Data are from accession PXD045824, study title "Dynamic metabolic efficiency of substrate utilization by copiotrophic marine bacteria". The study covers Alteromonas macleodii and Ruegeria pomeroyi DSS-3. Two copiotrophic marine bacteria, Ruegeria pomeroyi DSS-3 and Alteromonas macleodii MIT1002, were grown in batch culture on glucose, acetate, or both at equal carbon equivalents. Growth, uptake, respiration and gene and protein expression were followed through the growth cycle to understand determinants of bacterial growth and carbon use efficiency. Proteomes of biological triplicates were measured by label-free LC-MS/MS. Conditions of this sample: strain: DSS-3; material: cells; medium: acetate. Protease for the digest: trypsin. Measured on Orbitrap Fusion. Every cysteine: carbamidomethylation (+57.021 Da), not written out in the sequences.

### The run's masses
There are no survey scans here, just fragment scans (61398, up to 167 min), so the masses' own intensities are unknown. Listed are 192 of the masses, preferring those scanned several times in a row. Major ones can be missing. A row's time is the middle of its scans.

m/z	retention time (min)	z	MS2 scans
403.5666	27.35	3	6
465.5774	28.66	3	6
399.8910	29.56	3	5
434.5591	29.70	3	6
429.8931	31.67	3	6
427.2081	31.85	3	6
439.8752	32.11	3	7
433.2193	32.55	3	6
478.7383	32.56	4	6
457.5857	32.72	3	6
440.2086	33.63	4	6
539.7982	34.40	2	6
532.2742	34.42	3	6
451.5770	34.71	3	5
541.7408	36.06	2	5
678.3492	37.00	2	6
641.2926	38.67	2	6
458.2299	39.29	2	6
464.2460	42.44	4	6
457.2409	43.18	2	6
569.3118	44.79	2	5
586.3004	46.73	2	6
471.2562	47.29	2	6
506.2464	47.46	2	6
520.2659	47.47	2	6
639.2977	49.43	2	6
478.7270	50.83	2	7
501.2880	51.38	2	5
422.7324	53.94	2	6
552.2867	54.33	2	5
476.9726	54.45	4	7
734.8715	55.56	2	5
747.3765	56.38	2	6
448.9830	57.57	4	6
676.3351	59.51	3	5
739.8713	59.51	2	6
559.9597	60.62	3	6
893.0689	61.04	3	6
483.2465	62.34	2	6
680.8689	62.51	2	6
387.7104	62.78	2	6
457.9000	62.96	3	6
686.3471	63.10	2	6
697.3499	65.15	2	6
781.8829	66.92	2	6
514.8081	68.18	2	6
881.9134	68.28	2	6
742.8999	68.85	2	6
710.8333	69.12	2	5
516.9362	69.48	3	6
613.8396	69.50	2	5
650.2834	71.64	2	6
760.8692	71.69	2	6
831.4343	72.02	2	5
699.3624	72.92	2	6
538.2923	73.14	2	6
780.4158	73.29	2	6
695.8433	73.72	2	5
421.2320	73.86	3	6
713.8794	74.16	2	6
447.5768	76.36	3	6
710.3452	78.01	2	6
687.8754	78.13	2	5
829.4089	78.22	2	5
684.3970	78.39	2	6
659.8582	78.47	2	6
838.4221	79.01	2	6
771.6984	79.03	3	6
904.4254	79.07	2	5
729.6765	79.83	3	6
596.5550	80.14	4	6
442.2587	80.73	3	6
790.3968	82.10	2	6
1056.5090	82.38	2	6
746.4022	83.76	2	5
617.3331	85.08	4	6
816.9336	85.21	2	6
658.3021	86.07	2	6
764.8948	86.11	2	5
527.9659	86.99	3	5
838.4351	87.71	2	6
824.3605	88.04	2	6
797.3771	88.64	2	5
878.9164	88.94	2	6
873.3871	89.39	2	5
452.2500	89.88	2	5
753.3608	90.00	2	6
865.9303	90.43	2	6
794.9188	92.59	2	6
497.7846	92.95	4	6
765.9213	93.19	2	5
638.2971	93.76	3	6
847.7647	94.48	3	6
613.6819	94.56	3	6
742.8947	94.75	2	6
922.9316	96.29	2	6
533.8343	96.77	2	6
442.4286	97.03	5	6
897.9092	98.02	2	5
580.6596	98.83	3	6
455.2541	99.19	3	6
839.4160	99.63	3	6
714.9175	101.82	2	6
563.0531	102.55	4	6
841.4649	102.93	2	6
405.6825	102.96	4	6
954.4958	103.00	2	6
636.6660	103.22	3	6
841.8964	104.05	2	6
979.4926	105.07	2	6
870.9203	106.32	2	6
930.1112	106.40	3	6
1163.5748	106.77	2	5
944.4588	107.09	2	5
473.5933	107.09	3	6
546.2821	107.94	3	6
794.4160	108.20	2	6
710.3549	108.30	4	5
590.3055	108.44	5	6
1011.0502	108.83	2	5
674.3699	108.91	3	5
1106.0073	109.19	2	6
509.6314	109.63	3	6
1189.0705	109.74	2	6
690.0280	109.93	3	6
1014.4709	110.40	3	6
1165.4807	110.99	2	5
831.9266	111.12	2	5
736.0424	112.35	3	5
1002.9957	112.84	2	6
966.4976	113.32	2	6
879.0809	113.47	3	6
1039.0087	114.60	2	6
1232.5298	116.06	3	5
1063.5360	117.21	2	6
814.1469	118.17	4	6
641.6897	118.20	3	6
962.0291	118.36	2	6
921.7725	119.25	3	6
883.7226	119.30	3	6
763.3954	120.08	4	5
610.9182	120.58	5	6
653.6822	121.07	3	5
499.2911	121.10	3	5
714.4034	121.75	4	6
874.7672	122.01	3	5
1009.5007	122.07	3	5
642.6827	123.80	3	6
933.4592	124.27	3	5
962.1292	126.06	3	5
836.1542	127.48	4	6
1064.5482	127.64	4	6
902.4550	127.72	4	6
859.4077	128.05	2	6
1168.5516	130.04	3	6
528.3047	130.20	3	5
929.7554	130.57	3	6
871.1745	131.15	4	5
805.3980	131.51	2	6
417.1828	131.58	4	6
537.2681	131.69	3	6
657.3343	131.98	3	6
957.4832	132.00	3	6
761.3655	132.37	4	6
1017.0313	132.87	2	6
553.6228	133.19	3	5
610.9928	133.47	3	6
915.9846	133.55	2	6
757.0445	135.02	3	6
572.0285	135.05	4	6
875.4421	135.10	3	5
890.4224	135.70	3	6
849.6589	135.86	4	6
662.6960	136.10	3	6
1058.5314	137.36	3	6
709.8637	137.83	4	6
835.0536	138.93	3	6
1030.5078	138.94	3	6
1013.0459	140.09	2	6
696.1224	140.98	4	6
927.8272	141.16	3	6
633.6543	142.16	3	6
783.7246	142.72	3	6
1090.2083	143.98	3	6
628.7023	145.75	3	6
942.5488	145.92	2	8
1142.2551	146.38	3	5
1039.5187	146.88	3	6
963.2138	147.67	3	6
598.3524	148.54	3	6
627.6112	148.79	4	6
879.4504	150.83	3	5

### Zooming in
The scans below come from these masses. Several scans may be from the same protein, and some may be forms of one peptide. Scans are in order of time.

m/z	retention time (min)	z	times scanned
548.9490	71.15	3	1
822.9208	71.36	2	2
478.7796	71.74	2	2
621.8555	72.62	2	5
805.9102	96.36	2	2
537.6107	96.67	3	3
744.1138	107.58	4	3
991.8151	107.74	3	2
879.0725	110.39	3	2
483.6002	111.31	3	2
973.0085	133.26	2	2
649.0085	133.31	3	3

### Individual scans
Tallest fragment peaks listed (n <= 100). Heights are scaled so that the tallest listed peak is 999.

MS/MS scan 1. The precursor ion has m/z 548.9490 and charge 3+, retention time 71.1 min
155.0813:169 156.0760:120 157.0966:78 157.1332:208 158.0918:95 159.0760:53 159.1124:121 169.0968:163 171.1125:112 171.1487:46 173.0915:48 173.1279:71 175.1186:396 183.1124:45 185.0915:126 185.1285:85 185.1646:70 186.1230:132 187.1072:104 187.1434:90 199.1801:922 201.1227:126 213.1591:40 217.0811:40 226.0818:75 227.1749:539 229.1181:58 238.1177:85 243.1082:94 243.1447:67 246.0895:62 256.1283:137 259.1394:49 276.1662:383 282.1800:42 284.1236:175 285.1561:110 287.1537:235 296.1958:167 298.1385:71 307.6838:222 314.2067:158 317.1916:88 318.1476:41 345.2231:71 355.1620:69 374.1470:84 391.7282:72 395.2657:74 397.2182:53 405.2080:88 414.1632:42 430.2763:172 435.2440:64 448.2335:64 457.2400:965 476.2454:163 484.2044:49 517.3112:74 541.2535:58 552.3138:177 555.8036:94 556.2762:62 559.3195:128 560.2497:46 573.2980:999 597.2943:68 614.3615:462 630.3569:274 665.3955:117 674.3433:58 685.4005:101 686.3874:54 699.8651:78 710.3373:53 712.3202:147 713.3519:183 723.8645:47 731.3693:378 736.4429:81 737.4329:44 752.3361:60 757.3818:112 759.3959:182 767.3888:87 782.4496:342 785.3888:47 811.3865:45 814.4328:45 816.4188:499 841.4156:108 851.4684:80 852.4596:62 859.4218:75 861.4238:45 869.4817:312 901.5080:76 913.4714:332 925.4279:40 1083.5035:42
Labelled peaks:
- y1-NH3, 158.0918
- y1, 175.1186
- a2, 199.1801
- b2, 227.1749
- int. GTP-H2O, 238.1177
- int. GTP, 256.1283
- y2-NH3, 259.1394
- y2, 276.1662
- y5++, 287.1537
- b3-H2O, 296.1958
- int. PAE, 298.1385
- b3, 314.2067
- int. SVM, 318.1476
- int. MNQ, 374.1470
- b4-H2O, 395.2657
- y3, 405.2080
- y4, 476.2454
- y5-NH3, 556.2762
- y5, 573.2980
- y6, 674.3433
- y7-H2O, 713.3519
- y7, 731.3693
- y8-H2O, 841.4156
- y8, 859.4218
Candidate peptides:
1. LLSVMNQQGTPAETR, probability 99%
Protein: C4-dicarboxylate transport transcriptional regulatory protein DctD (dctD-1, Q5LS76)

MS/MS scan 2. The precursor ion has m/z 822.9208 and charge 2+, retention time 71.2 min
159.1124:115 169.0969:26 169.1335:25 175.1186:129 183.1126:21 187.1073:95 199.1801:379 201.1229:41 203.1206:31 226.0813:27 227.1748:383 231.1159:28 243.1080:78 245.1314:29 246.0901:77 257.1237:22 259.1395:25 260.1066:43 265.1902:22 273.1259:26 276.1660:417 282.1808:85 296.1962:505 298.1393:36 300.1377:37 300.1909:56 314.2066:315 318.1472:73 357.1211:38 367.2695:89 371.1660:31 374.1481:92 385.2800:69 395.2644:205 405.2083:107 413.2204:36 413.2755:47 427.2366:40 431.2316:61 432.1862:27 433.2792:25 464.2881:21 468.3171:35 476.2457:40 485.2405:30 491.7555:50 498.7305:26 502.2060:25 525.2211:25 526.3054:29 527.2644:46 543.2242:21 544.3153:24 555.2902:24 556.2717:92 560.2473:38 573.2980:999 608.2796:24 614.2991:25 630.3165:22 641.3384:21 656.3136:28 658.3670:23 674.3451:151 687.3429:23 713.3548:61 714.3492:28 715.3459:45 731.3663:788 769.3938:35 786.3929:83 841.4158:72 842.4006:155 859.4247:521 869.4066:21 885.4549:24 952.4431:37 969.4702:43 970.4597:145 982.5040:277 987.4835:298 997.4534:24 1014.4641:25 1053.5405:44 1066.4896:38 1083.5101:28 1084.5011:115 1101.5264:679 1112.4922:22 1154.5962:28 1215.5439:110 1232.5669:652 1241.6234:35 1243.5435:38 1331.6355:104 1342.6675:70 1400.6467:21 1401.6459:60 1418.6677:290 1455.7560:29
Same neutral mass as scan 1, at another charge and at about the same time. Shared peaks include that scan's y1, y2, y3, y4, y5, y6, y7 and y8.
Labelled peaks:
- int. SV-CO, 159.1124
- int. PA, 169.0969
- y1, 175.1186
- int. LS-H2O, 183.1126
- int. SV, 187.1073
- a2, 199.1801
- int. LS, 201.1229
- int. VM-CO, 203.1206
- b2, 227.1748
- int. VM, 231.1159
- int. NQ, 243.1080
- int. MN, 246.0901
- int. QQ, 257.1237
- y2-NH3, 259.1395
- y2, 276.1660
- int. LSV-H2O, 282.1808
- b3-H2O, 296.1962
- int. PAE, 298.1393
- int. SVM-H2O, 300.1377
- int. LSV, 300.1909
- b3, 314.2066
- int. SVM, 318.1472
- int. NQQ, 371.1660
- a4, 385.2800
- b4-H2O, 395.2644
- y3, 405.2083
- b4, 413.2755
- int. LSVM, 431.2316
- y4, 476.2457
- y9-H2O++, 485.2405
- int. MNQQ, 502.2060
- b5-H2O, 526.3054
- b5, 544.3153
- y5-H2O, 555.2902
- y5-NH3, 556.2717
- y5, 573.2980
- y11-NH3++, 608.2796
- y6, 674.3451
- y7-H2O, 713.3548
- y7, 731.3663
- b7-NH3, 769.3938
- y8-H2O, 841.4158
- y8-NH3, 842.4006
- y8, 859.4247
- y9-H2O, 969.4702
- y9-NH3, 970.4597
- y9, 987.4835
- y10-H2O, 1083.5101
- y10-NH3, 1084.5011
- y10, 1101.5264
- y11-NH3, 1215.5439
- y11, 1232.5669
- y12, 1331.6355
- y13-H2O, 1400.6467
- y13-NH3, 1401.6459
- y13, 1418.6677
Candidate peptides:
1. LLSVMNQQGTPAETR, probability 99%
Protein: C4-dicarboxylate transport transcriptional regulatory protein DctD (dctD-1, Q5LS76)
Likely interfering peptide: MQNNPNTTLITSTAPVATSTHGGR (3+), giving b2 260.1066, b3 374.1481, y5 527.2644, y6 614.2991, y7 715.3459, y9 885.4549, y10 982.5040, b9 1014.4641, y11 1053.5405, y12 1154.5962, y13 1241.6234, y14 1342.6675, y15 1455.7560

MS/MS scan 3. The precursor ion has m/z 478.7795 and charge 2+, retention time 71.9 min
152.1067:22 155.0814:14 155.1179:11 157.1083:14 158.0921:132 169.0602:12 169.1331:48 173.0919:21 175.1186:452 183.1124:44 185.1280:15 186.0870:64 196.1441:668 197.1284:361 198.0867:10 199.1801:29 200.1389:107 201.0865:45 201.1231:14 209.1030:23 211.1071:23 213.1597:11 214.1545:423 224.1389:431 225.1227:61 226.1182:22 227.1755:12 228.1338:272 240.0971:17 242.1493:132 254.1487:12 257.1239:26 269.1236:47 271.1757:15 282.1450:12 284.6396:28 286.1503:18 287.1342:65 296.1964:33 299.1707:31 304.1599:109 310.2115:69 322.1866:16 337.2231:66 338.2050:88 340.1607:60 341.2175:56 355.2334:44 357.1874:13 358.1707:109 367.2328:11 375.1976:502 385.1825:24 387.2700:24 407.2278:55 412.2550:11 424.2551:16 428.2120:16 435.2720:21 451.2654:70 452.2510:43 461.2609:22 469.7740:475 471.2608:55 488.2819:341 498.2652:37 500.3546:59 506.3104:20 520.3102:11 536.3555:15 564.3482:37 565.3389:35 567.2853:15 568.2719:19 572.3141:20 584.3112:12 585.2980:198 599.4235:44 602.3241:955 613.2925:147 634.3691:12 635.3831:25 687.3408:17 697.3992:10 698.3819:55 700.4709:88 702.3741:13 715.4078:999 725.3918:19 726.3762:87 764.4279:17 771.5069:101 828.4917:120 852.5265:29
Labelled peaks:
- y1-H2O, 157.1083
- y1-NH3, 158.0921
- int. AE-CO, 173.0919
- y1, 175.1186
- int. IA, 185.1280
- int. LI-CO, 199.1801
- int. IN-CO, 200.1389
- int. AE, 201.0865
- a2, 214.1545
- b2-H2O, 224.1389
- b2-NH3, 225.1227
- int. LI, 227.1755
- int. IN, 228.1338
- b2, 242.1493
- y2-H2O, 286.1503
- y2-NH3, 287.1342
- int. NIA, 299.1707
- y2, 304.1599
- b3-H2O, 337.2231
- b3-NH3, 338.2050
- int. LIN, 341.2175
- b3, 355.2334
- y3-H2O, 357.1874
- y3-NH3, 358.1707
- y3, 375.1976
- int. INIA, 412.2550
- int. NIAE, 428.2120
- b4-H2O, 451.2654
- b4-NH3, 452.2510
- precursor-H2O++, 469.7740
- y4, 488.2819
- b5-H2O, 564.3482
- b5-NH3, 565.3389
- y5-H2O, 584.3112
- y5-NH3, 585.2980
- y5, 602.3241
- b6-H2O, 635.3831
- y6-H2O, 697.3992
- y6-NH3, 698.3819
- y6, 715.4078
- b7-H2O, 764.4279
- y7, 828.4917
Candidate peptides:
1. QLINIAER, probability 99%
Protein: C4-dicarboxylate transport transcriptional regulatory protein DctD (dctD-1, Q5LS76)

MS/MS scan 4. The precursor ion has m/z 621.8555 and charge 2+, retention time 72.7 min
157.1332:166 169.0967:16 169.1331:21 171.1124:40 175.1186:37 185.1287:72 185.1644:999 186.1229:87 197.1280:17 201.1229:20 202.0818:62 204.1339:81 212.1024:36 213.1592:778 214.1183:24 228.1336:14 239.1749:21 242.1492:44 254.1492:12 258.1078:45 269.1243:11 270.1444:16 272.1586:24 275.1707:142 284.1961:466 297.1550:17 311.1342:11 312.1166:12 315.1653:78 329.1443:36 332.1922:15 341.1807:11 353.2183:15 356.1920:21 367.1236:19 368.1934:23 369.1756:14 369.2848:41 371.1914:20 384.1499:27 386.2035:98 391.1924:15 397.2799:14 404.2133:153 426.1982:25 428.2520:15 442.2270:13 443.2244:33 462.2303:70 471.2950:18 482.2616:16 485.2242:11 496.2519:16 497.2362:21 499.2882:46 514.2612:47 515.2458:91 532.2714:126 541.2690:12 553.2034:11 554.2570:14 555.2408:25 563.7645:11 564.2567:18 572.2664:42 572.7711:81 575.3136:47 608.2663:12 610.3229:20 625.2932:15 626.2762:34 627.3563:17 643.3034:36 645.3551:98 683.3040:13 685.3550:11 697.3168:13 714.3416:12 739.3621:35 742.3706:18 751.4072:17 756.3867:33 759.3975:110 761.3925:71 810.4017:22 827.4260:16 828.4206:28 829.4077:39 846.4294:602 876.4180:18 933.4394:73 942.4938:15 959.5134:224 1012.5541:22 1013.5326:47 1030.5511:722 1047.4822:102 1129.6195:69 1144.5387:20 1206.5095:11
Labelled peaks:
- int. AI-CO, 157.1332
- int. VA, 171.1124
- int. AI, 185.1287
- a2, 185.1644
- y2-H2O, 186.1229
- int. IS, 201.1229
- int. SN, 202.0818
- y2, 204.1339
- b2, 213.1592
- int. NL, 228.1336
- int. LQ, 242.1492
- int. AIS-H2O, 254.1492
- int. QE, 258.1078
- int. AIS, 272.1586
- y3, 275.1707
- b3, 284.1961
- int. ISN-H2O, 297.1550
- int. QEA-H2O, 311.1342
- int. ISN, 315.1653
- int. QEA, 329.1443
- int. NLQ, 356.1920
- a4, 369.2848
- int. LQE, 371.1914
- y4-H2O, 386.2035
- b4, 397.2799
- y4, 404.2133
- int. ISNL, 428.2520
- int. LQEA, 442.2270
- int. SNLQ, 443.2244
- y5-H2O, 514.2612
- y5-NH3, 515.2458
- y5, 532.2714
- y6, 645.3551
- y7-NH3, 742.3706
- y7, 759.3975
- y8-H2O, 828.4206
- y8-NH3, 829.4077
- y8, 846.4294
- y9-NH3, 942.4938
- y9, 959.5134
- y10-NH3, 1013.5326
- y10, 1030.5511
- y11, 1129.6195
Candidate peptides:
1. IVAISNLQEAGK, probability 99%
Protein: C4-dicarboxylate transport transcriptional regulatory protein DctD (dctD-1, Q5LS76)

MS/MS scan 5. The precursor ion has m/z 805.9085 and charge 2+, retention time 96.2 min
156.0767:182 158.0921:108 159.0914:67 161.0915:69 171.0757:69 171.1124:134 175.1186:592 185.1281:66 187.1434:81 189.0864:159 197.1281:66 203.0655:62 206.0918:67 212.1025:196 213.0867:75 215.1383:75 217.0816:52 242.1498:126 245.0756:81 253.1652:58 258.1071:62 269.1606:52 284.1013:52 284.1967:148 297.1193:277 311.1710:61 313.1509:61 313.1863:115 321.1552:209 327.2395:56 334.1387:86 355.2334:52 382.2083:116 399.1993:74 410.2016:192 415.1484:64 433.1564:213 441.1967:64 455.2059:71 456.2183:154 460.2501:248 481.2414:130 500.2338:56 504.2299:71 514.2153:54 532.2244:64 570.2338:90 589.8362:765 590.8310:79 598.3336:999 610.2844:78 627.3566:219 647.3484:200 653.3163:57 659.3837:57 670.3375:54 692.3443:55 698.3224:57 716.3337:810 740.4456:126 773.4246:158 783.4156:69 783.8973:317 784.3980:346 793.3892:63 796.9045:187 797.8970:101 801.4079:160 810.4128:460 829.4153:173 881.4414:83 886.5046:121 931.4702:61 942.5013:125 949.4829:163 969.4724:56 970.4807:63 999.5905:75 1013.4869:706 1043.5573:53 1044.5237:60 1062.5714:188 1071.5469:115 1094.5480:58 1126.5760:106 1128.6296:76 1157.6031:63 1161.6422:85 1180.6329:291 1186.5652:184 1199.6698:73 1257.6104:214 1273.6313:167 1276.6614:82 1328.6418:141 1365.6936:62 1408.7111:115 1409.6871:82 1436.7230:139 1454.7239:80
Labelled peaks:
- y1-NH3, 158.0921
- a2, 161.0915
- b2-H2O, 171.0757
- y1, 175.1186
- b2, 189.0864
- int. PD, 213.0867
- int. SE, 217.0816
- int. ED, 245.0756
- y2-NH3, 321.1552
- b4-H2O, 415.1484
- b4, 433.1564
- a5, 504.2299
- b5-H2O, 514.2153
- b5, 532.2244
- y9++, 589.8362
- y4, 598.3336
- y10++, 647.3484
- y6-NH3, 793.3892
- precursor-H2O++, 796.9045
- b7, 801.4079
- y6, 810.4128
- b8-NH3, 881.4414
- y7-NH3, 949.4829
- b9, 1013.4869
- y8-NH3, 1062.5714
- b10, 1126.5760
- y9-NH3, 1161.6422
- b11, 1273.6313
- y10-NH3, 1276.6614
Candidate peptides:
1. TSEDVLRPDLFYR, probability 99%
Protein: C4-dicarboxylate transport transcriptional regulatory protein DctD (dctD-1, Q5LS76)
Likely interfering peptide: LGIAADELLPYGHDK (2+), giving b2 171.1124, b3 284.1967, b4 355.2334, y3 399.1993, y4 456.2183, b7 670.3375, y6 716.3337, y7 829.4153, y8 942.5013, y9 1071.5469, y10 1186.5652, y11 1257.6104, y12 1328.6418

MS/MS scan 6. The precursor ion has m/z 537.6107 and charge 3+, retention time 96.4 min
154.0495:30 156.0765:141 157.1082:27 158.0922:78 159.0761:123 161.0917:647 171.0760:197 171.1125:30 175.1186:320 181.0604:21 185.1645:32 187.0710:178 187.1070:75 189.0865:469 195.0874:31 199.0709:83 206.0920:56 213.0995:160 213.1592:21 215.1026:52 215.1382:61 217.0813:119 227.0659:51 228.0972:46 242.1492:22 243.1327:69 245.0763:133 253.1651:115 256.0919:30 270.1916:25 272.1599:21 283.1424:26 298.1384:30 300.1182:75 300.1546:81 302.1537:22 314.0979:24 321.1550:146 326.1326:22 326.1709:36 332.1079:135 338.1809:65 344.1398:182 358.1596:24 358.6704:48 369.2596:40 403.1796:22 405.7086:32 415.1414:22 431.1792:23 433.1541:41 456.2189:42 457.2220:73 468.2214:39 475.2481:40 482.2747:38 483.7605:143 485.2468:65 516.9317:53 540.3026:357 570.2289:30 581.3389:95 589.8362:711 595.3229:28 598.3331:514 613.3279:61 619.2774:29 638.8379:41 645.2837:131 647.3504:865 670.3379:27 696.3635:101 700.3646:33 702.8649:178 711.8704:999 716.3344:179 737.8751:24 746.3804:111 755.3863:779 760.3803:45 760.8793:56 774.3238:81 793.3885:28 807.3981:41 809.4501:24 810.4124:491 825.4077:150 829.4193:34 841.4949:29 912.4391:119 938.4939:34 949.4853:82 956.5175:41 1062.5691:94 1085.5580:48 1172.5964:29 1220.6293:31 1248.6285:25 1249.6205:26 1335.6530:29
The same neutral mass as scan 5, in a different charge state and at about the same time. Shared peaks include that scan's b2, b4, y1, y4, y6, y9++ and y10++.
Labelled peaks:
- y1-H2O, 157.1082
- y1-NH3, 158.0922
- a2, 161.0917
- b2-H2O, 171.0760
- y1, 175.1186
- int. VL-CO, 185.1645
- int. DV-CO, 187.1070
- b2, 189.0865
- int. SE-H2O, 199.0709
- int. VL, 213.1592
- int. DV, 215.1026
- int. SE, 217.0813
- int. ED-H2O, 227.0659
- int. ED, 245.0763
- int. LR, 270.1916
- b3-H2O, 300.1182
- int. SED-H2O, 314.0979
- y2-NH3, 321.1550
- int. PDL, 326.1709
- int. SED, 332.1079
- y2, 338.1809
- int. VLR, 369.2596
- y6++, 405.7086
- b4-H2O, 415.1414
- int. SEDV, 431.1792
- b4, 433.1541
- y3-NH3, 468.2214
- y7-NH3++, 475.2481
- int. LRPD, 482.2747
- y7++, 483.7605
- y3, 485.2468
- y8++, 540.3026
- y9++, 589.8362
- y4, 598.3331
- y10-NH3++, 638.8379
- y10++, 647.3504
- y11-H2O++, 702.8649
- y11++, 711.8704
- y12-H2O++, 746.3804
- y12++, 755.3863
- y6-NH3, 793.3885
- y6, 810.4124
- y7-NH3, 949.4853
- y8-NH3, 1062.5691
Candidate peptides:
1. TSEDVLRPDLFYR, probability 99%
Protein: C4-dicarboxylate transport transcriptional regulatory protein DctD (dctD-1, Q5LS76)
Likely interfering peptide: LGIAADELLPYGHDK (3+), giving b2 171.1125, y4 456.2189, y5 619.2774, b7 670.3379, y6 716.3344, y7 829.4193

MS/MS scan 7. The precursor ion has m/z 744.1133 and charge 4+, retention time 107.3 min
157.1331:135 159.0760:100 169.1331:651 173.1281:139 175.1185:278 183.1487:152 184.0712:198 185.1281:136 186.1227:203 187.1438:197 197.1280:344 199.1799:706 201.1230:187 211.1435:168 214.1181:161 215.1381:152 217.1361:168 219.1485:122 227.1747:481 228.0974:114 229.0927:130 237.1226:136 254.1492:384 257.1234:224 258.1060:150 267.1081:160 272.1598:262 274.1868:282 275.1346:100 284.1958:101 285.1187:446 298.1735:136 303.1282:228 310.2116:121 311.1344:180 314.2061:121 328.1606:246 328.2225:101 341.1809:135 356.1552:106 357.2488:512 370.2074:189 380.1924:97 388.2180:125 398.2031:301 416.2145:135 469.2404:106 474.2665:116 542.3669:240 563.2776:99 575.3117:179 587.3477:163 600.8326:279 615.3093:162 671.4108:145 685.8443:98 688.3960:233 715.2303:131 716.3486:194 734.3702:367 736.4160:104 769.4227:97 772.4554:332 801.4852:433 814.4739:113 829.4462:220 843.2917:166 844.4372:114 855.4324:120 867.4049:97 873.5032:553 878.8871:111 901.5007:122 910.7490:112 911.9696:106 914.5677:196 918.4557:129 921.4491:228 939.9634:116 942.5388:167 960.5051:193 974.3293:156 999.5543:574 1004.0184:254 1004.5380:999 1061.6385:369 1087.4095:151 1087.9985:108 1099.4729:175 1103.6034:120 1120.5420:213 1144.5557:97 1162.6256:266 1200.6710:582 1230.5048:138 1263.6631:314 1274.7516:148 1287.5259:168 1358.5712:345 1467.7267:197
Labelled peaks:
- b3-H2O, 184.0712
- int. GTI-H2O, 254.1492
- int. GTI, 272.1598
- a4, 275.1346
- b4-H2O, 285.1187
- b4, 303.1282
- int. SLL, 314.2061
- y3, 357.2488
- a5, 388.2180
- b5-H2O, 398.2031
- b5, 416.2145
- b6-H2O, 469.2404
- y5, 542.3669
- y11++, 600.8326
- y6, 671.4108
- y7, 772.4554
- y8, 873.5032
- b17-NH3++, 878.8871
- y9, 1004.5380
- y10, 1103.6034
- y11, 1200.6710
Candidate peptides:
1. GSGTIASLLMSDHEDMQPVMTTEGKPLK, probability 90%
Protein: C4-dicarboxylate transport transcriptional regulatory protein DctD (dctD-1, Q5LS76)

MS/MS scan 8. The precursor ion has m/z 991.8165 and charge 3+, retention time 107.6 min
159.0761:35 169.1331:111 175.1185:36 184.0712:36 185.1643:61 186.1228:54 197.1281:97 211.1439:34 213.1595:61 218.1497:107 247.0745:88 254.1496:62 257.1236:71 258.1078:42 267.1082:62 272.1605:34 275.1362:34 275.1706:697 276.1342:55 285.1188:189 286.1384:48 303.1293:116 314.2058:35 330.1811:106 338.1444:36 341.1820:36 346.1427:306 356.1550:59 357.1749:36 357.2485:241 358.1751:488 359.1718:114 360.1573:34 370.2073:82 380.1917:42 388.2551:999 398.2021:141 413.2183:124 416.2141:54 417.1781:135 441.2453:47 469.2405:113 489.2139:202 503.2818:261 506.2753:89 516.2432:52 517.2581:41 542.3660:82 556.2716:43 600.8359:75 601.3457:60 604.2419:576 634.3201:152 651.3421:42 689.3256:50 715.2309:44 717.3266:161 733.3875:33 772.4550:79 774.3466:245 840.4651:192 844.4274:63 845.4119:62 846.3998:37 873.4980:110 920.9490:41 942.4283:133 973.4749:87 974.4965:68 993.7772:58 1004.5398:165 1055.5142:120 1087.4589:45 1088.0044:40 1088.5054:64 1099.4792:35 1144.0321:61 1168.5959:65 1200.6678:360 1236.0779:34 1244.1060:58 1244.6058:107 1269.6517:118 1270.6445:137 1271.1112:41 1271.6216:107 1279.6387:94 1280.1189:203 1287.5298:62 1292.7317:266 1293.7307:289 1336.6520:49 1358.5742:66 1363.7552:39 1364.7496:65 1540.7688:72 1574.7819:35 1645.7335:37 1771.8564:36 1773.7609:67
Same neutral mass as scan 7, at another charge and at about the same time. Shared peaks include that scan's b5, y3, y5, y7, y8, y9, y11 and y11++.
Labelled peaks:
- b3-H2O, 184.0712
- a4, 275.1362
- b4-H2O, 285.1188
- b4, 303.1293
- y3, 357.2485
- b5-H2O, 398.2021
- b5, 416.2141
- b6-H2O, 469.2405
- y5, 542.3660
- b7-H2O, 556.2716
- y11++, 600.8359
- y7, 772.4550
- y8, 873.4980
- y16++, 920.9490
- y9, 1004.5398
- y20++, 1144.0321
- y11, 1200.6678
- y22++, 1244.1060
- y22++ 13C, 1244.6058
- y23-NH3++, 1271.1112
- y23-NH3++ 13C, 1271.6216
- y23++, 1279.6387
- y14, 1574.7819
- b16, 1645.7335
- b17, 1773.7609
Candidate peptides:
1. GSGTIASLLMSDHEDMQPVMTTEGKPLK, probability 90%
Protein: C4-dicarboxylate transport transcriptional regulatory protein DctD (dctD-1, Q5LS76)

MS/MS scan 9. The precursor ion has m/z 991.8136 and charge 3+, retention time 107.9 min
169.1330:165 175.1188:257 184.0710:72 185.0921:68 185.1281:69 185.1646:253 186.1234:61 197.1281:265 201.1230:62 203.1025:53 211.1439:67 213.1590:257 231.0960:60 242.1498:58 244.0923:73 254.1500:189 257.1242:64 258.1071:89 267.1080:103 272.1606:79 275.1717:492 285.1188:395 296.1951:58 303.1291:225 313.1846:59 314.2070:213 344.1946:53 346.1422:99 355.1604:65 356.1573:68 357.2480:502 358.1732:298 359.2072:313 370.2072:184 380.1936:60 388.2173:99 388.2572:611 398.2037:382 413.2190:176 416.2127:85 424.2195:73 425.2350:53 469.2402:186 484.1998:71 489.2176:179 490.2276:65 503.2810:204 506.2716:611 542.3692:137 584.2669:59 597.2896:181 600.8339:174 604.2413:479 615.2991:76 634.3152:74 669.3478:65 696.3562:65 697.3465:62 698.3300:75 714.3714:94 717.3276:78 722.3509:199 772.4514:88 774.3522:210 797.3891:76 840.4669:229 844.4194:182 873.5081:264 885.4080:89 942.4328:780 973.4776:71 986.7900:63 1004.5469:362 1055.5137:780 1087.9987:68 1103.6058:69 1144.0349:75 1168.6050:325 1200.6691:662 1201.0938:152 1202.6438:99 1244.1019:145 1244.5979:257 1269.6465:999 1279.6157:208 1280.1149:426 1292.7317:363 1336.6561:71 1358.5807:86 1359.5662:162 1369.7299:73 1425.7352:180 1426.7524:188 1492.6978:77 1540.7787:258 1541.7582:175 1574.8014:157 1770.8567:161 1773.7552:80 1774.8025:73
The same neutral mass as scan 7, at another charge. Recurring here: scan 7's y3, y5, y7, y8, y9, y10, y11 and y11++.
Labelled peaks:
- b3-H2O, 184.0710
- int. GTI-H2O, 254.1500
- int. GTI, 272.1606
- b4-H2O, 285.1188
- int. SLL-H2O, 296.1951
- b4, 303.1291
- int. SLL, 314.2070
- y3, 357.2480
- a5, 388.2173
- b5-H2O, 398.2037
- b5, 416.2127
- b6-H2O, 469.2402
- y5, 542.3692
- y11++, 600.8339
- b8-H2O, 669.3478
- y7, 772.4514
- y8, 873.5081
- y9, 1004.5469
- y10, 1103.6058
- y20++, 1144.0349
- y11, 1200.6691
- y22++, 1244.1019
- y22++ 13C, 1244.5979
- y23++, 1279.6157
- y23++ 13C, 1280.1149
- y14, 1574.8014
- b17, 1773.7552
Candidate peptides:
1. GSGTIASLLMSDHEDMQPVMTTEGKPLK, probability 90%
Protein: C4-dicarboxylate transport transcriptional regulatory protein DctD (dctD-1, Q5LS76)

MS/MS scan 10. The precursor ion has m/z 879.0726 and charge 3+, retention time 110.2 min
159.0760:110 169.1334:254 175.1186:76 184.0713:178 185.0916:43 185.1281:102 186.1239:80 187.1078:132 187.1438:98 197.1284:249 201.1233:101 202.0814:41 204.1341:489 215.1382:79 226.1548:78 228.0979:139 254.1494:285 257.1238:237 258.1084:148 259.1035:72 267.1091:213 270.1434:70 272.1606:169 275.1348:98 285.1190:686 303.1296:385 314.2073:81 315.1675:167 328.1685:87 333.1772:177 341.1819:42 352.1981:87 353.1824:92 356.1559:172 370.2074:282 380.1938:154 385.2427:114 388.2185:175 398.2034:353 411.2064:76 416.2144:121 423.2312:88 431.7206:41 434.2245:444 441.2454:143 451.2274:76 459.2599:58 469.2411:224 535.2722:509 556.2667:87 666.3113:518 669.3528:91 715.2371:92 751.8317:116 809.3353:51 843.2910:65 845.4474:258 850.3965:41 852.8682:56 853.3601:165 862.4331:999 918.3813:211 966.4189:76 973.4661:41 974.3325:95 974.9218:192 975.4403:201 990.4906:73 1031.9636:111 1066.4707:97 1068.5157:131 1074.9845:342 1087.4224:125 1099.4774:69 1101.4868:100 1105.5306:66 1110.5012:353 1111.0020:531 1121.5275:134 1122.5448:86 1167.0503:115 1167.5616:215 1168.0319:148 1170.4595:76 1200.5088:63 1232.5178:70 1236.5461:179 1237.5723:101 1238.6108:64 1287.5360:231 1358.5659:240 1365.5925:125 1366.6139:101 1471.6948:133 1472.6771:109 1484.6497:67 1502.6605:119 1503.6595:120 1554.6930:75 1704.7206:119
Compared with scan 9, the neutral mass is about 338.22 Da lighter. Recurring here: that scan's b4 and b5. Shifted by that mass, divided by the ion's charge: scan 9's y7 to 434.2245 (y4 here), y8 to 535.2722 (y5 here), y9 to 666.3113 (y6 here), y11 to 862.4331 (y8 here), y11++ to 431.7206 (y8++ here).
Labelled peaks:
- int. GT, 159.0760
- int. PV-CO, 169.1334
- b3-H2O, 184.0713
- int. IA, 185.1281
- y2-H2O, 186.1239
- y2-NH3, 187.1078
- int. TI-CO, 187.1438
- int. PV, 197.1284
- int. SL, 201.1233
- b3, 202.0814
- y2, 204.1341
- int. TI, 215.1382
- int. GTI-H2O, 254.1494
- int. HE, 267.1091
- int. GTI, 272.1606
- a4, 275.1348
- b4-H2O, 285.1190
- b4, 303.1296
- int. SLL, 314.2073
- y3-H2O, 315.1675
- int. PVM, 328.1685
- y3, 333.1772
- int. IASL, 385.2427
- a5, 388.2185
- b5-H2O, 398.2034
- b5, 416.2144
- y8++, 431.7206
- y4, 434.2245
- b6-H2O, 469.2411
- y5, 535.2722
- b7-H2O, 556.2667
- y6, 666.3113
- b8-H2O, 669.3528
- y13++, 751.8317
- y15++, 852.8682
- y8, 862.4331
- y16++, 918.3813
- y17-NH3++, 966.4189
- y9-NH3, 973.4661
- y17++, 974.9218
- y9, 990.4906
- y19-NH3++, 1066.4707
- y19++, 1074.9845
- b21++, 1101.4868
- y20++, 1110.5012
- y20++ 13C, 1111.0020
- y10, 1121.5275
- y21++, 1167.0503
- y21++ 13C, 1167.5616
- y11, 1236.5461
- y23-NH3++, 1237.5723
- y12, 1365.5925
- y13-H2O, 1484.6497
- y13, 1502.6605
- y13 13C, 1503.6595
- y15, 1704.7206
Candidate peptides:
1. GSGTIASLLMSDHEDMQPVMTTEGK, probability 99%
Protein: C4-dicarboxylate transport transcriptional regulatory protein DctD (dctD-1, Q5LS76)

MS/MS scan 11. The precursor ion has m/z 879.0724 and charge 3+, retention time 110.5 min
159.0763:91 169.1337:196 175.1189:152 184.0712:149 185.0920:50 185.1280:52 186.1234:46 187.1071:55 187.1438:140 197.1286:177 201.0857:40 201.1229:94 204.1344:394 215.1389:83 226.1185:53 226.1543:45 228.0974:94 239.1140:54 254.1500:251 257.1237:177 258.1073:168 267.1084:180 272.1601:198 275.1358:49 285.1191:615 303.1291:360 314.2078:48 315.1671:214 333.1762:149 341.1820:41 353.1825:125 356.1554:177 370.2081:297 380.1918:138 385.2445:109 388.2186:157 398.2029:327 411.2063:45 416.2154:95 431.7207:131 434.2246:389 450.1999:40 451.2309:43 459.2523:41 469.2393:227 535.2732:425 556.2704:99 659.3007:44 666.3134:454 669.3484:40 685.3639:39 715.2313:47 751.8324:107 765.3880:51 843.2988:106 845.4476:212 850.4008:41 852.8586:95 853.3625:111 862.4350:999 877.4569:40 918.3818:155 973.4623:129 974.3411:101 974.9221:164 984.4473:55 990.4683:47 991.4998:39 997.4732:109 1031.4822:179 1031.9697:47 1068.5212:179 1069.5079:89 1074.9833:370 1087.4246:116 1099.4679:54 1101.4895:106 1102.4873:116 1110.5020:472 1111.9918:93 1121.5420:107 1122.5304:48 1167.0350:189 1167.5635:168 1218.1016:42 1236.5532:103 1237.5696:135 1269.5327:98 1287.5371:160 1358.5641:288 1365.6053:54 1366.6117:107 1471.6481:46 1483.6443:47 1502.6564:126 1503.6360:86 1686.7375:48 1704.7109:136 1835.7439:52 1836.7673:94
Same precursor as scan 10 and at about the same time. The peaks in common include scan 10's y13++, y15, y15++, y16++, y17++, y19++, y20++ and y21++.
Labelled peaks:
- int. GT, 159.0763
- int. PV-CO, 169.1337
- b3-H2O, 184.0712
- int. IA, 185.1280
- y2-H2O, 186.1234
- y2-NH3, 187.1071
- int. TI-CO, 187.1438
- int. PV, 197.1286
- int. SL, 201.1229
- y2, 204.1344
- int. TI, 215.1389
- int. QP, 226.1185
- int. HE-CO, 239.1140
- int. GTI-H2O, 254.1500
- int. HE, 267.1084
- int. GTI, 272.1601
- a4, 275.1358
- b4-H2O, 285.1191
- b4, 303.1291
- int. SLL, 314.2078
- y3-H2O, 315.1671
- y3, 333.1762
- int. IASL, 385.2445
- a5, 388.2186
- b5-H2O, 398.2029
- b5, 416.2154
- y8++, 431.7207
- y4, 434.2246
- b6-H2O, 469.2393
- y5, 535.2732
- b7-H2O, 556.2704
- y6, 666.3134
- b8-H2O, 669.3484
- y13++, 751.8324
- y7, 765.3880
- y15++, 852.8586
- y15++ 13C, 853.3625
- y8, 862.4350
- y16++, 918.3818
- y9-NH3, 973.4623
- y17++, 974.9221
- y18++, 1031.4822
- y19++, 1074.9833
- b21++, 1101.4895
- y20++, 1110.5020
- y10, 1121.5420
- y21++, 1167.0350
- y11, 1236.5532
- y23-NH3++, 1237.5696
- y12, 1365.6053
- y13, 1502.6564
- y15, 1704.7109
- y16, 1835.7439
Candidate peptides:
1. GSGTIASLLMSDHEDMQPVMTTEGK, probability 99%
Protein: C4-dicarboxylate transport transcriptional regulatory protein DctD (dctD-1, Q5LS76)

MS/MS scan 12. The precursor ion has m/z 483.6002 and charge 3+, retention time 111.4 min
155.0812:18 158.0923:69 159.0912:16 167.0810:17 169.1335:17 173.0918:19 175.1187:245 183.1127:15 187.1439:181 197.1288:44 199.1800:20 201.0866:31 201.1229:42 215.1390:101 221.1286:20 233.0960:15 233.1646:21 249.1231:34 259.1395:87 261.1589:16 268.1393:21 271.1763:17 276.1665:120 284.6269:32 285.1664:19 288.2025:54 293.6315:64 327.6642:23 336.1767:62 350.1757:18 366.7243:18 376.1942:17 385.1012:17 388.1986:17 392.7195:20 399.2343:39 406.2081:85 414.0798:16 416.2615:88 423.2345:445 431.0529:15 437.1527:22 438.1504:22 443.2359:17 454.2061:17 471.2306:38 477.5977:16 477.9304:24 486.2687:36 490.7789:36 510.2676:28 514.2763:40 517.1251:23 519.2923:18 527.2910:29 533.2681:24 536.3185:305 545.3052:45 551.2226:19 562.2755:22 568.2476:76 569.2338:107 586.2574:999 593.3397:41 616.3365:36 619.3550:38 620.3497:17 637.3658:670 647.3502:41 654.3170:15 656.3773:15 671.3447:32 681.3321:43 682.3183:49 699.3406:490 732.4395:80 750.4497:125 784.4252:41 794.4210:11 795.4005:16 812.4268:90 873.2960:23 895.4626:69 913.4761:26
Labelled peaks:
- y1-NH3, 158.0923
- y1, 175.1187
- int. LT-CO, 187.1439
- int. LT-H2O, 197.1288
- int. LT, 215.1390
- int. FT-CO, 221.1286
- int. LF-CO, 233.1646
- int. FT, 249.1231
- y2-NH3, 259.1395
- int. LF, 261.1589
- b2-NH3, 268.1393
- y2, 276.1665
- b5-H2O++, 284.6269
- b2, 285.1664
- b5++, 293.6315
- b6++, 350.1757
- y6-H2O++, 366.7243
- y3-NH3, 406.2081
- y3, 423.2345
- a4, 443.2359
- b4-NH3, 454.2061
- b4, 471.2306
- precursor-H2O+++, 477.5977
- precursor-H2O+++ 13C, 477.9304
- y4-NH3, 519.2923
- y4, 536.3185
- y9-H2O++, 545.3052
- b5-H2O, 568.2476
- b5-NH3, 569.2338
- b5, 586.2574
- y5-H2O, 619.3550
- y5, 637.3658
- a6, 671.3447
- b6-H2O, 681.3321
- b6-NH3, 682.3183
- b6, 699.3406
- y6-H2O, 732.4395
- y6, 750.4497
- a7, 784.4252
- b7-H2O, 794.4210
- b7-NH3, 795.4005
- b7, 812.4268
- b8-H2O, 895.4626
- b8, 913.4761
Candidate peptides:
1. QRGEDILTLFTR, probability 99%
Protein: C4-dicarboxylate transport transcriptional regulatory protein DctD (dctD-1, Q5LS76)

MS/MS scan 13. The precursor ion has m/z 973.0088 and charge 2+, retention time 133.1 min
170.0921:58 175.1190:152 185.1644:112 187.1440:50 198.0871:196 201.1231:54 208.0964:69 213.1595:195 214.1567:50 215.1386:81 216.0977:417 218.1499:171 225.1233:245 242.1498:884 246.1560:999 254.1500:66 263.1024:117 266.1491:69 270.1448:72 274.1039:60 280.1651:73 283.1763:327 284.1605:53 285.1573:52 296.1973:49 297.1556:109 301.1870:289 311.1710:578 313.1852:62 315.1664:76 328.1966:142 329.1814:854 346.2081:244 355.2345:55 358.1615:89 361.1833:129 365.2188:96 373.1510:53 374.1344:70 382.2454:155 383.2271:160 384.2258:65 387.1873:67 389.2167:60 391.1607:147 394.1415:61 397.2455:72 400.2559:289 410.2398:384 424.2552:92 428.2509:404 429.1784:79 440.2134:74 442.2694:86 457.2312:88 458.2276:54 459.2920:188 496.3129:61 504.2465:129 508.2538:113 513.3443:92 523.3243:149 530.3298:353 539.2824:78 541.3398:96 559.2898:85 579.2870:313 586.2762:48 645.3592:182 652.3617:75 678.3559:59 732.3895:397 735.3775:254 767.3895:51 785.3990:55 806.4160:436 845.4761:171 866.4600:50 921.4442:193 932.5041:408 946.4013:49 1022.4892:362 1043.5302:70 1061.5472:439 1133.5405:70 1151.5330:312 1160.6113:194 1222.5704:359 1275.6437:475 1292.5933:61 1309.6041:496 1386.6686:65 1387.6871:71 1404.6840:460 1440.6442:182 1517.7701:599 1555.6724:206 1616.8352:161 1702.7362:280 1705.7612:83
Labelled peaks:
- int. LV-CO, 185.1644
- int. TL-CO, 187.1440
- b3-H2O, 198.0871
- y2-NH3, 201.1231
- int. LV, 213.1595
- int. TL, 215.1386
- b3, 216.0977
- y2, 218.1499
- int. SDA, 274.1039
- a4, 301.1870
- b4-H2O, 311.1710
- int. ALQ, 313.1852
- y3-H2O, 328.1966
- b4, 329.1814
- y3, 346.2081
- int. LED, 358.1615
- int. ALQA, 384.2258
- int. LSDA, 387.1873
- a5, 400.2559
- b5-H2O, 410.2398
- b5, 428.2509
- y4-NH3, 442.2694
- int. VLED, 457.2312
- y4, 459.2920
- b6-H2O, 523.3243
- y5, 530.3298
- b6, 541.3398
- y6, 645.3592
- b7-H2O, 652.3617
- y7, 732.3895
- b8-H2O, 767.3895
- b8, 785.3990
- y8, 845.4761
- b9-H2O, 866.4600
- y9, 932.5041
- y10-H2O, 1043.5302
- y10, 1061.5472
- y11, 1160.6113
- y12, 1275.6437
- y13-H2O, 1386.6686
- y13, 1404.6840
- y14, 1517.7701
- y15, 1616.8352
Candidate peptides:
1. GGTLVLEDVESLSDALQAK, probability 99%
Protein: C4-dicarboxylate transport transcriptional regulatory protein DctD (dctD-1, Q5LS76)
Likely interfering peptide: LQFDMSAETDAGVAFDAR (2+), giving y1 175.1190, b2 242.1498, y2 246.1560, y3 361.1833, b3 389.2167, b4 504.2465, y4 508.2538, y5 579.2870, y6 678.3559, y7 735.3775, y8 806.4160, y9 921.4442, y10 1022.4892, y11 1151.5330, y12 1222.5704, y13 1309.6041, y14 1440.6442, y15 1555.6724, y16 1702.7362

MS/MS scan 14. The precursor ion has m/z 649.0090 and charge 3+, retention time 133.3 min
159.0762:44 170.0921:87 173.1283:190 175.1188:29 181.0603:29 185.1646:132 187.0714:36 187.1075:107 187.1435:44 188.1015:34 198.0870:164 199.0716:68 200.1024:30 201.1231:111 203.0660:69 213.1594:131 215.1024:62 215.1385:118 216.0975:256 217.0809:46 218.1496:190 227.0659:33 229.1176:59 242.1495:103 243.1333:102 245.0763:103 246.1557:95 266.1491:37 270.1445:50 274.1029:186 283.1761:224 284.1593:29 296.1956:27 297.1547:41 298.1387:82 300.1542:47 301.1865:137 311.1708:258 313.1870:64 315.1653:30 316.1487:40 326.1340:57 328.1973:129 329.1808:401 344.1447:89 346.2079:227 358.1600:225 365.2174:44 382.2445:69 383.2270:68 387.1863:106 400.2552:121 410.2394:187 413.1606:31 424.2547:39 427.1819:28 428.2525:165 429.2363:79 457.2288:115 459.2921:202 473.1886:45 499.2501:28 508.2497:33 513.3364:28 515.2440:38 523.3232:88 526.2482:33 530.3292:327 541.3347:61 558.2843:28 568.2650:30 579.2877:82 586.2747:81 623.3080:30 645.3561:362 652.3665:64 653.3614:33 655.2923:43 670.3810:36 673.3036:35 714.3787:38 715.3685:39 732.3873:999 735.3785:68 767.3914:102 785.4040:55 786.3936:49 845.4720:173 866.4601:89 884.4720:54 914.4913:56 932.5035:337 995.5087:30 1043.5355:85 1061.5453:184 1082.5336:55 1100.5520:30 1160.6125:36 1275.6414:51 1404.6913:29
Same neutral mass as scan 13, at another charge and at about the same time. The peaks in common include scan 13's y6, y7, y8, y9, y10, y11, y12 and y13.
Labelled peaks:
- int. GT, 159.0762
- int. LV-CO, 185.1646
- int. DA, 187.0714
- int. DV-CO, 187.1075
- int. TL-CO, 187.1435
- a3, 188.1015
- b3-H2O, 198.0870
- int. ES-H2O, 199.0716
- int. QA, 200.1024
- y2-NH3, 201.1231
- int. SD, 203.0660
- int. LV, 213.1594
- int. DV, 215.1024
- int. TL, 215.1385
- b3, 216.0975
- int. ES, 217.0809
- y2, 218.1496
- int. ED-H2O, 227.0659
- int. VE, 229.1176
- int. LQ, 242.1495
- int. LE, 243.1333
- int. ED, 245.0763
- int. SDA, 274.1029
- int. VES-H2O, 298.1387
- int. DAL, 300.1542
- a4, 301.1865
- b4-H2O, 311.1708
- int. ALQ, 313.1870
- int. VES, 316.1487
- int. EDV-H2O, 326.1340
- y3-H2O, 328.1973
- b4, 329.1808
- int. EDV, 344.1447
- y3, 346.2079
- int. LED, 358.1600
- int. LSDA, 387.1863
- a5, 400.2552
- b5-H2O, 410.2394
- b5, 428.2525
- int. VESL, 429.2363
- int. VLED, 457.2288
- y4, 459.2921
- int. EDVE, 473.1886
- a6, 513.3364
- b6-H2O, 523.3232
- y5, 530.3292
- b6, 541.3347
- y6, 645.3561
- b7-H2O, 652.3665
- b7, 670.3810
- y7-H2O, 714.3787
- y7-NH3, 715.3685
- y7, 732.3873
- b8-H2O, 767.3914
- b8, 785.4040
- y8, 845.4720
- b9-H2O, 866.4601
- b9, 884.4720
- y9-H2O, 914.4913
- y9, 932.5035
- b10-H2O, 995.5087
- y10-H2O, 1043.5355
- y10, 1061.5453
- b11-H2O, 1082.5336
- b11, 1100.5520
- y11, 1160.6125
- y12, 1275.6414
- y13, 1404.6913
Candidate peptides:
1. GGTLVLEDVESLSDALQAK, probability 99%
Protein: C4-dicarboxylate transport transcriptional regulatory protein DctD (dctD-1, Q5LS76)

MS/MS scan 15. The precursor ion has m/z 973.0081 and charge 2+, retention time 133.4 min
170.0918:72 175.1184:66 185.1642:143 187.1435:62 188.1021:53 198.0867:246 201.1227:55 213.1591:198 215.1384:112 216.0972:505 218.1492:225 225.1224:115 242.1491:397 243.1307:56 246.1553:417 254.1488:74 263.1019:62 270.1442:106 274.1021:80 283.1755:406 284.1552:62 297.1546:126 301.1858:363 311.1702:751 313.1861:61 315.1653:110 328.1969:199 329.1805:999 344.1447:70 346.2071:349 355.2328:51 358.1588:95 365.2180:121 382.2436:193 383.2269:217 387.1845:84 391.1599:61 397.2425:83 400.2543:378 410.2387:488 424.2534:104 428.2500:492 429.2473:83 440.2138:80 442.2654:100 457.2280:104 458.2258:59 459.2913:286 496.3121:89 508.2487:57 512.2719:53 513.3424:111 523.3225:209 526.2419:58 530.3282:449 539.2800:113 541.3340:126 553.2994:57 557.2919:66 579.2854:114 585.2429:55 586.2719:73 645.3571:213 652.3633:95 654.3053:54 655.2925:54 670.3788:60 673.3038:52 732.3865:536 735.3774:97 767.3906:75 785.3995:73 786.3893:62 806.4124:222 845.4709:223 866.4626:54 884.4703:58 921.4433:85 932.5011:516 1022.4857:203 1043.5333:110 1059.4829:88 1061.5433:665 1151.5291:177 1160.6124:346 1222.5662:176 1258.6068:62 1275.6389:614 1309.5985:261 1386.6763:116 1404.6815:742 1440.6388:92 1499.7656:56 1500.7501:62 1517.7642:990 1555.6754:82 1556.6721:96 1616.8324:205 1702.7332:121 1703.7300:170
Same precursor as scan 13 and at about the same time. Recurring here: scan 13's y8, y9, y10, y11, y12, y13, y14 and y15.
Labelled peaks:
- int. LV-CO, 185.1642
- int. TL-CO, 187.1435
- a3, 188.1021
- b3-H2O, 198.0867
- y2-NH3, 201.1227
- int. LV, 213.1591
- int. TL, 215.1384
- b3, 216.0972
- y2, 218.1492
- int. SDA, 274.1021
- a4, 301.1858
- b4-H2O, 311.1702
- int. ALQ, 313.1861
- y3-H2O, 328.1969
- b4, 329.1805
- int. EDV, 344.1447
- y3, 346.2071
- int. LED, 358.1588
- int. LSDA, 387.1845
- a5, 400.2543
- b5-H2O, 410.2387
- b5, 428.2500
- y4-NH3, 442.2654
- int. VLED, 457.2280
- y4, 459.2913
- b6-H2O, 523.3225
- y5, 530.3282
- b6, 541.3340
- y6, 645.3571
- b7-H2O, 652.3633
- b7, 670.3788
- y7, 732.3865
- b8-H2O, 767.3906
- b8, 785.3995
- y8, 845.4709
- b9-H2O, 866.4626
- b9, 884.4703
- y9, 932.5011
- y10-H2O, 1043.5333
- y10, 1061.5433
- y11, 1160.6124
- y12-NH3, 1258.6068
- y12, 1275.6389
- y13-H2O, 1386.6763
- y13, 1404.6815
- y14-H2O, 1499.7656
- y14-NH3, 1500.7501
- y14, 1517.7642
- y15, 1616.8324
Candidate peptides:
1. GGTLVLEDVESLSDALQAK, probability 99%
Protein: C4-dicarboxylate transport transcriptional regulatory protein DctD (dctD-1, Q5LS76)
Likely interfering peptide: LQFDMSAETDAGVAFDAR (2+), giving y1 175.1184, b2 242.1491, y2 246.1553, y4 508.2487, y5 579.2854, y7 735.3774, y8 806.4124, y9 921.4433, y10 1022.4857, y11 1151.5291, y12 1222.5662, y13 1309.5985, y14 1440.6388, y16 1702.7332

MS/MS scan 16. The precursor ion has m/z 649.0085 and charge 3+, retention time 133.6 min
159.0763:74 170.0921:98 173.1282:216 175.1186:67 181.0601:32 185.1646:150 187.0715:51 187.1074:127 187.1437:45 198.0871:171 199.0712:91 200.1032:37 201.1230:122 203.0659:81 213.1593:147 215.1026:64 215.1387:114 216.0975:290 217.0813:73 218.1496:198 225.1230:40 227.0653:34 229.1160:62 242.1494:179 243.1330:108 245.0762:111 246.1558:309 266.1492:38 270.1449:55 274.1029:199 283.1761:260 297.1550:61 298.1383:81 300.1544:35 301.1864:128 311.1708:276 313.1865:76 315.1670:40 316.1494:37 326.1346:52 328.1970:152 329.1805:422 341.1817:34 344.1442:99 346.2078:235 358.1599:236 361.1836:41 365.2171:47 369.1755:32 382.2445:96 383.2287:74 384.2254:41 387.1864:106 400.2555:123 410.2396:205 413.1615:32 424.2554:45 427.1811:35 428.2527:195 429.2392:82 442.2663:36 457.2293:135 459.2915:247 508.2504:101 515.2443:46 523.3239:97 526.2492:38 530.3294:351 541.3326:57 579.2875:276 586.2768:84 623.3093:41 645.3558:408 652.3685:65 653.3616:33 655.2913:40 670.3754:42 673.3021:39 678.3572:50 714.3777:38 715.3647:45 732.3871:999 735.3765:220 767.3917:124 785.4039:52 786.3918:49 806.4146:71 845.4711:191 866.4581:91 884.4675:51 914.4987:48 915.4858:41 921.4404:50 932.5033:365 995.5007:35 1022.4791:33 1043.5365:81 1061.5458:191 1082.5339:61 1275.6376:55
The same neutral mass as scan 13, in a different charge state and at about the same time. Shared peaks include that scan's y4, y5, y6, y7, y8, y9, y10 and y12.
Labelled peaks:
- int. GT, 159.0763
- int. LV-CO, 185.1646
- int. DA, 187.0715
- int. DV-CO, 187.1074
- int. TL-CO, 187.1437
- b3-H2O, 198.0871
- int. ES-H2O, 199.0712
- int. QA, 200.1032
- y2-NH3, 201.1230
- int. SD, 203.0659
- int. LV, 213.1593
- int. DV, 215.1026
- int. TL, 215.1387
- b3, 216.0975
- int. ES, 217.0813
- y2, 218.1496
- int. LE-H2O, 225.1230
- int. ED-H2O, 227.0653
- int. VE, 229.1160
- int. LE, 243.1330
- int. ED, 245.0762
- int. SDA, 274.1029
- int. VES-H2O, 298.1383
- int. DAL, 300.1544
- a4, 301.1864
- b4-H2O, 311.1708
- int. ALQ, 313.1865
- int. VES, 316.1494
- int. EDV-H2O, 326.1346
- y3-H2O, 328.1970
- b4, 329.1805
- int. EDV, 344.1442
- y3, 346.2078
- int. LED, 358.1599
- int. ALQA, 384.2254
- int. LSDA, 387.1864
- a5, 400.2555
- b5-H2O, 410.2396
- b5, 428.2527
- y4-NH3, 442.2663
- int. VLED, 457.2293
- y4, 459.2915
- b6-H2O, 523.3239
- y5, 530.3294
- b6, 541.3326
- y6, 645.3558
- b7-H2O, 652.3685
- b7, 670.3754
- y7-H2O, 714.3777
- y7-NH3, 715.3647
- y7, 732.3871
- b8-H2O, 767.3917
- b8, 785.4039
- y8, 845.4711
- b9-H2O, 866.4581
- b9, 884.4675
- y9-H2O, 914.4987
- y9, 932.5033
- b10-H2O, 995.5007
- y10-H2O, 1043.5365
- y10, 1061.5458
- b11-H2O, 1082.5339
- y12, 1275.6376
Candidate peptides:
1. GGTLVLEDVESLSDALQAK, probability 99%
Protein: C4-dicarboxylate transport transcriptional regulatory protein DctD (dctD-1, Q5LS76)
Likely interfering peptide: LQFDMSAETDAGVAFDAR (3+), giving y1 175.1186, b2 242.1494, y2 246.1558, y3 361.1836, y4 508.2504, y5 579.2875, y6 678.3572, y7 735.3765, y8 806.4146, y9 921.4404

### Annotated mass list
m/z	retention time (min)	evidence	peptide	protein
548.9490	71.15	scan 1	LLSVMNQQGTPAETR	dctD-1
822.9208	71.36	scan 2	LLSVMNQQGTPAETR	dctD-1
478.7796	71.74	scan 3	QLINIAER	dctD-1
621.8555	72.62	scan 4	IVAISNLQEAGK	dctD-1
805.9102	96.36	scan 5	TSEDVLRPDLFYR	dctD-1
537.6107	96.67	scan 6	TSEDVLRPDLFYR	dctD-1
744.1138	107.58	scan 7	GSGTIASLLMSDHEDMQPVMTTEGKPLK	dctD-1
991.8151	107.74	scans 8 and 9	GSGTIASLLMSDHEDMQPVMTTEGKPLK	dctD-1
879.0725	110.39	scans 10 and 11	GSGTIASLLMSDHEDMQPVMTTEGK	dctD-1
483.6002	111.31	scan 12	QRGEDILTLFTR	dctD-1
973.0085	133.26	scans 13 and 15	GGTLVLEDVESLSDALQAK	dctD-1
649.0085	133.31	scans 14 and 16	GGTLVLEDVESLSDALQAK	dctD-1

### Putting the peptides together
- Scans 1, 2, 3, 4, 5, 6, 7, 8, 9, 10, 11, 12, 13, 14, 15 and 16: 8 peptides of C4-dicarboxylate transport transcriptional regulatory protein DctD (dctD-1, Q5LS76). These scans cover residues 234-292, 305-316, 351-358 and 366-393 of its 444 residues.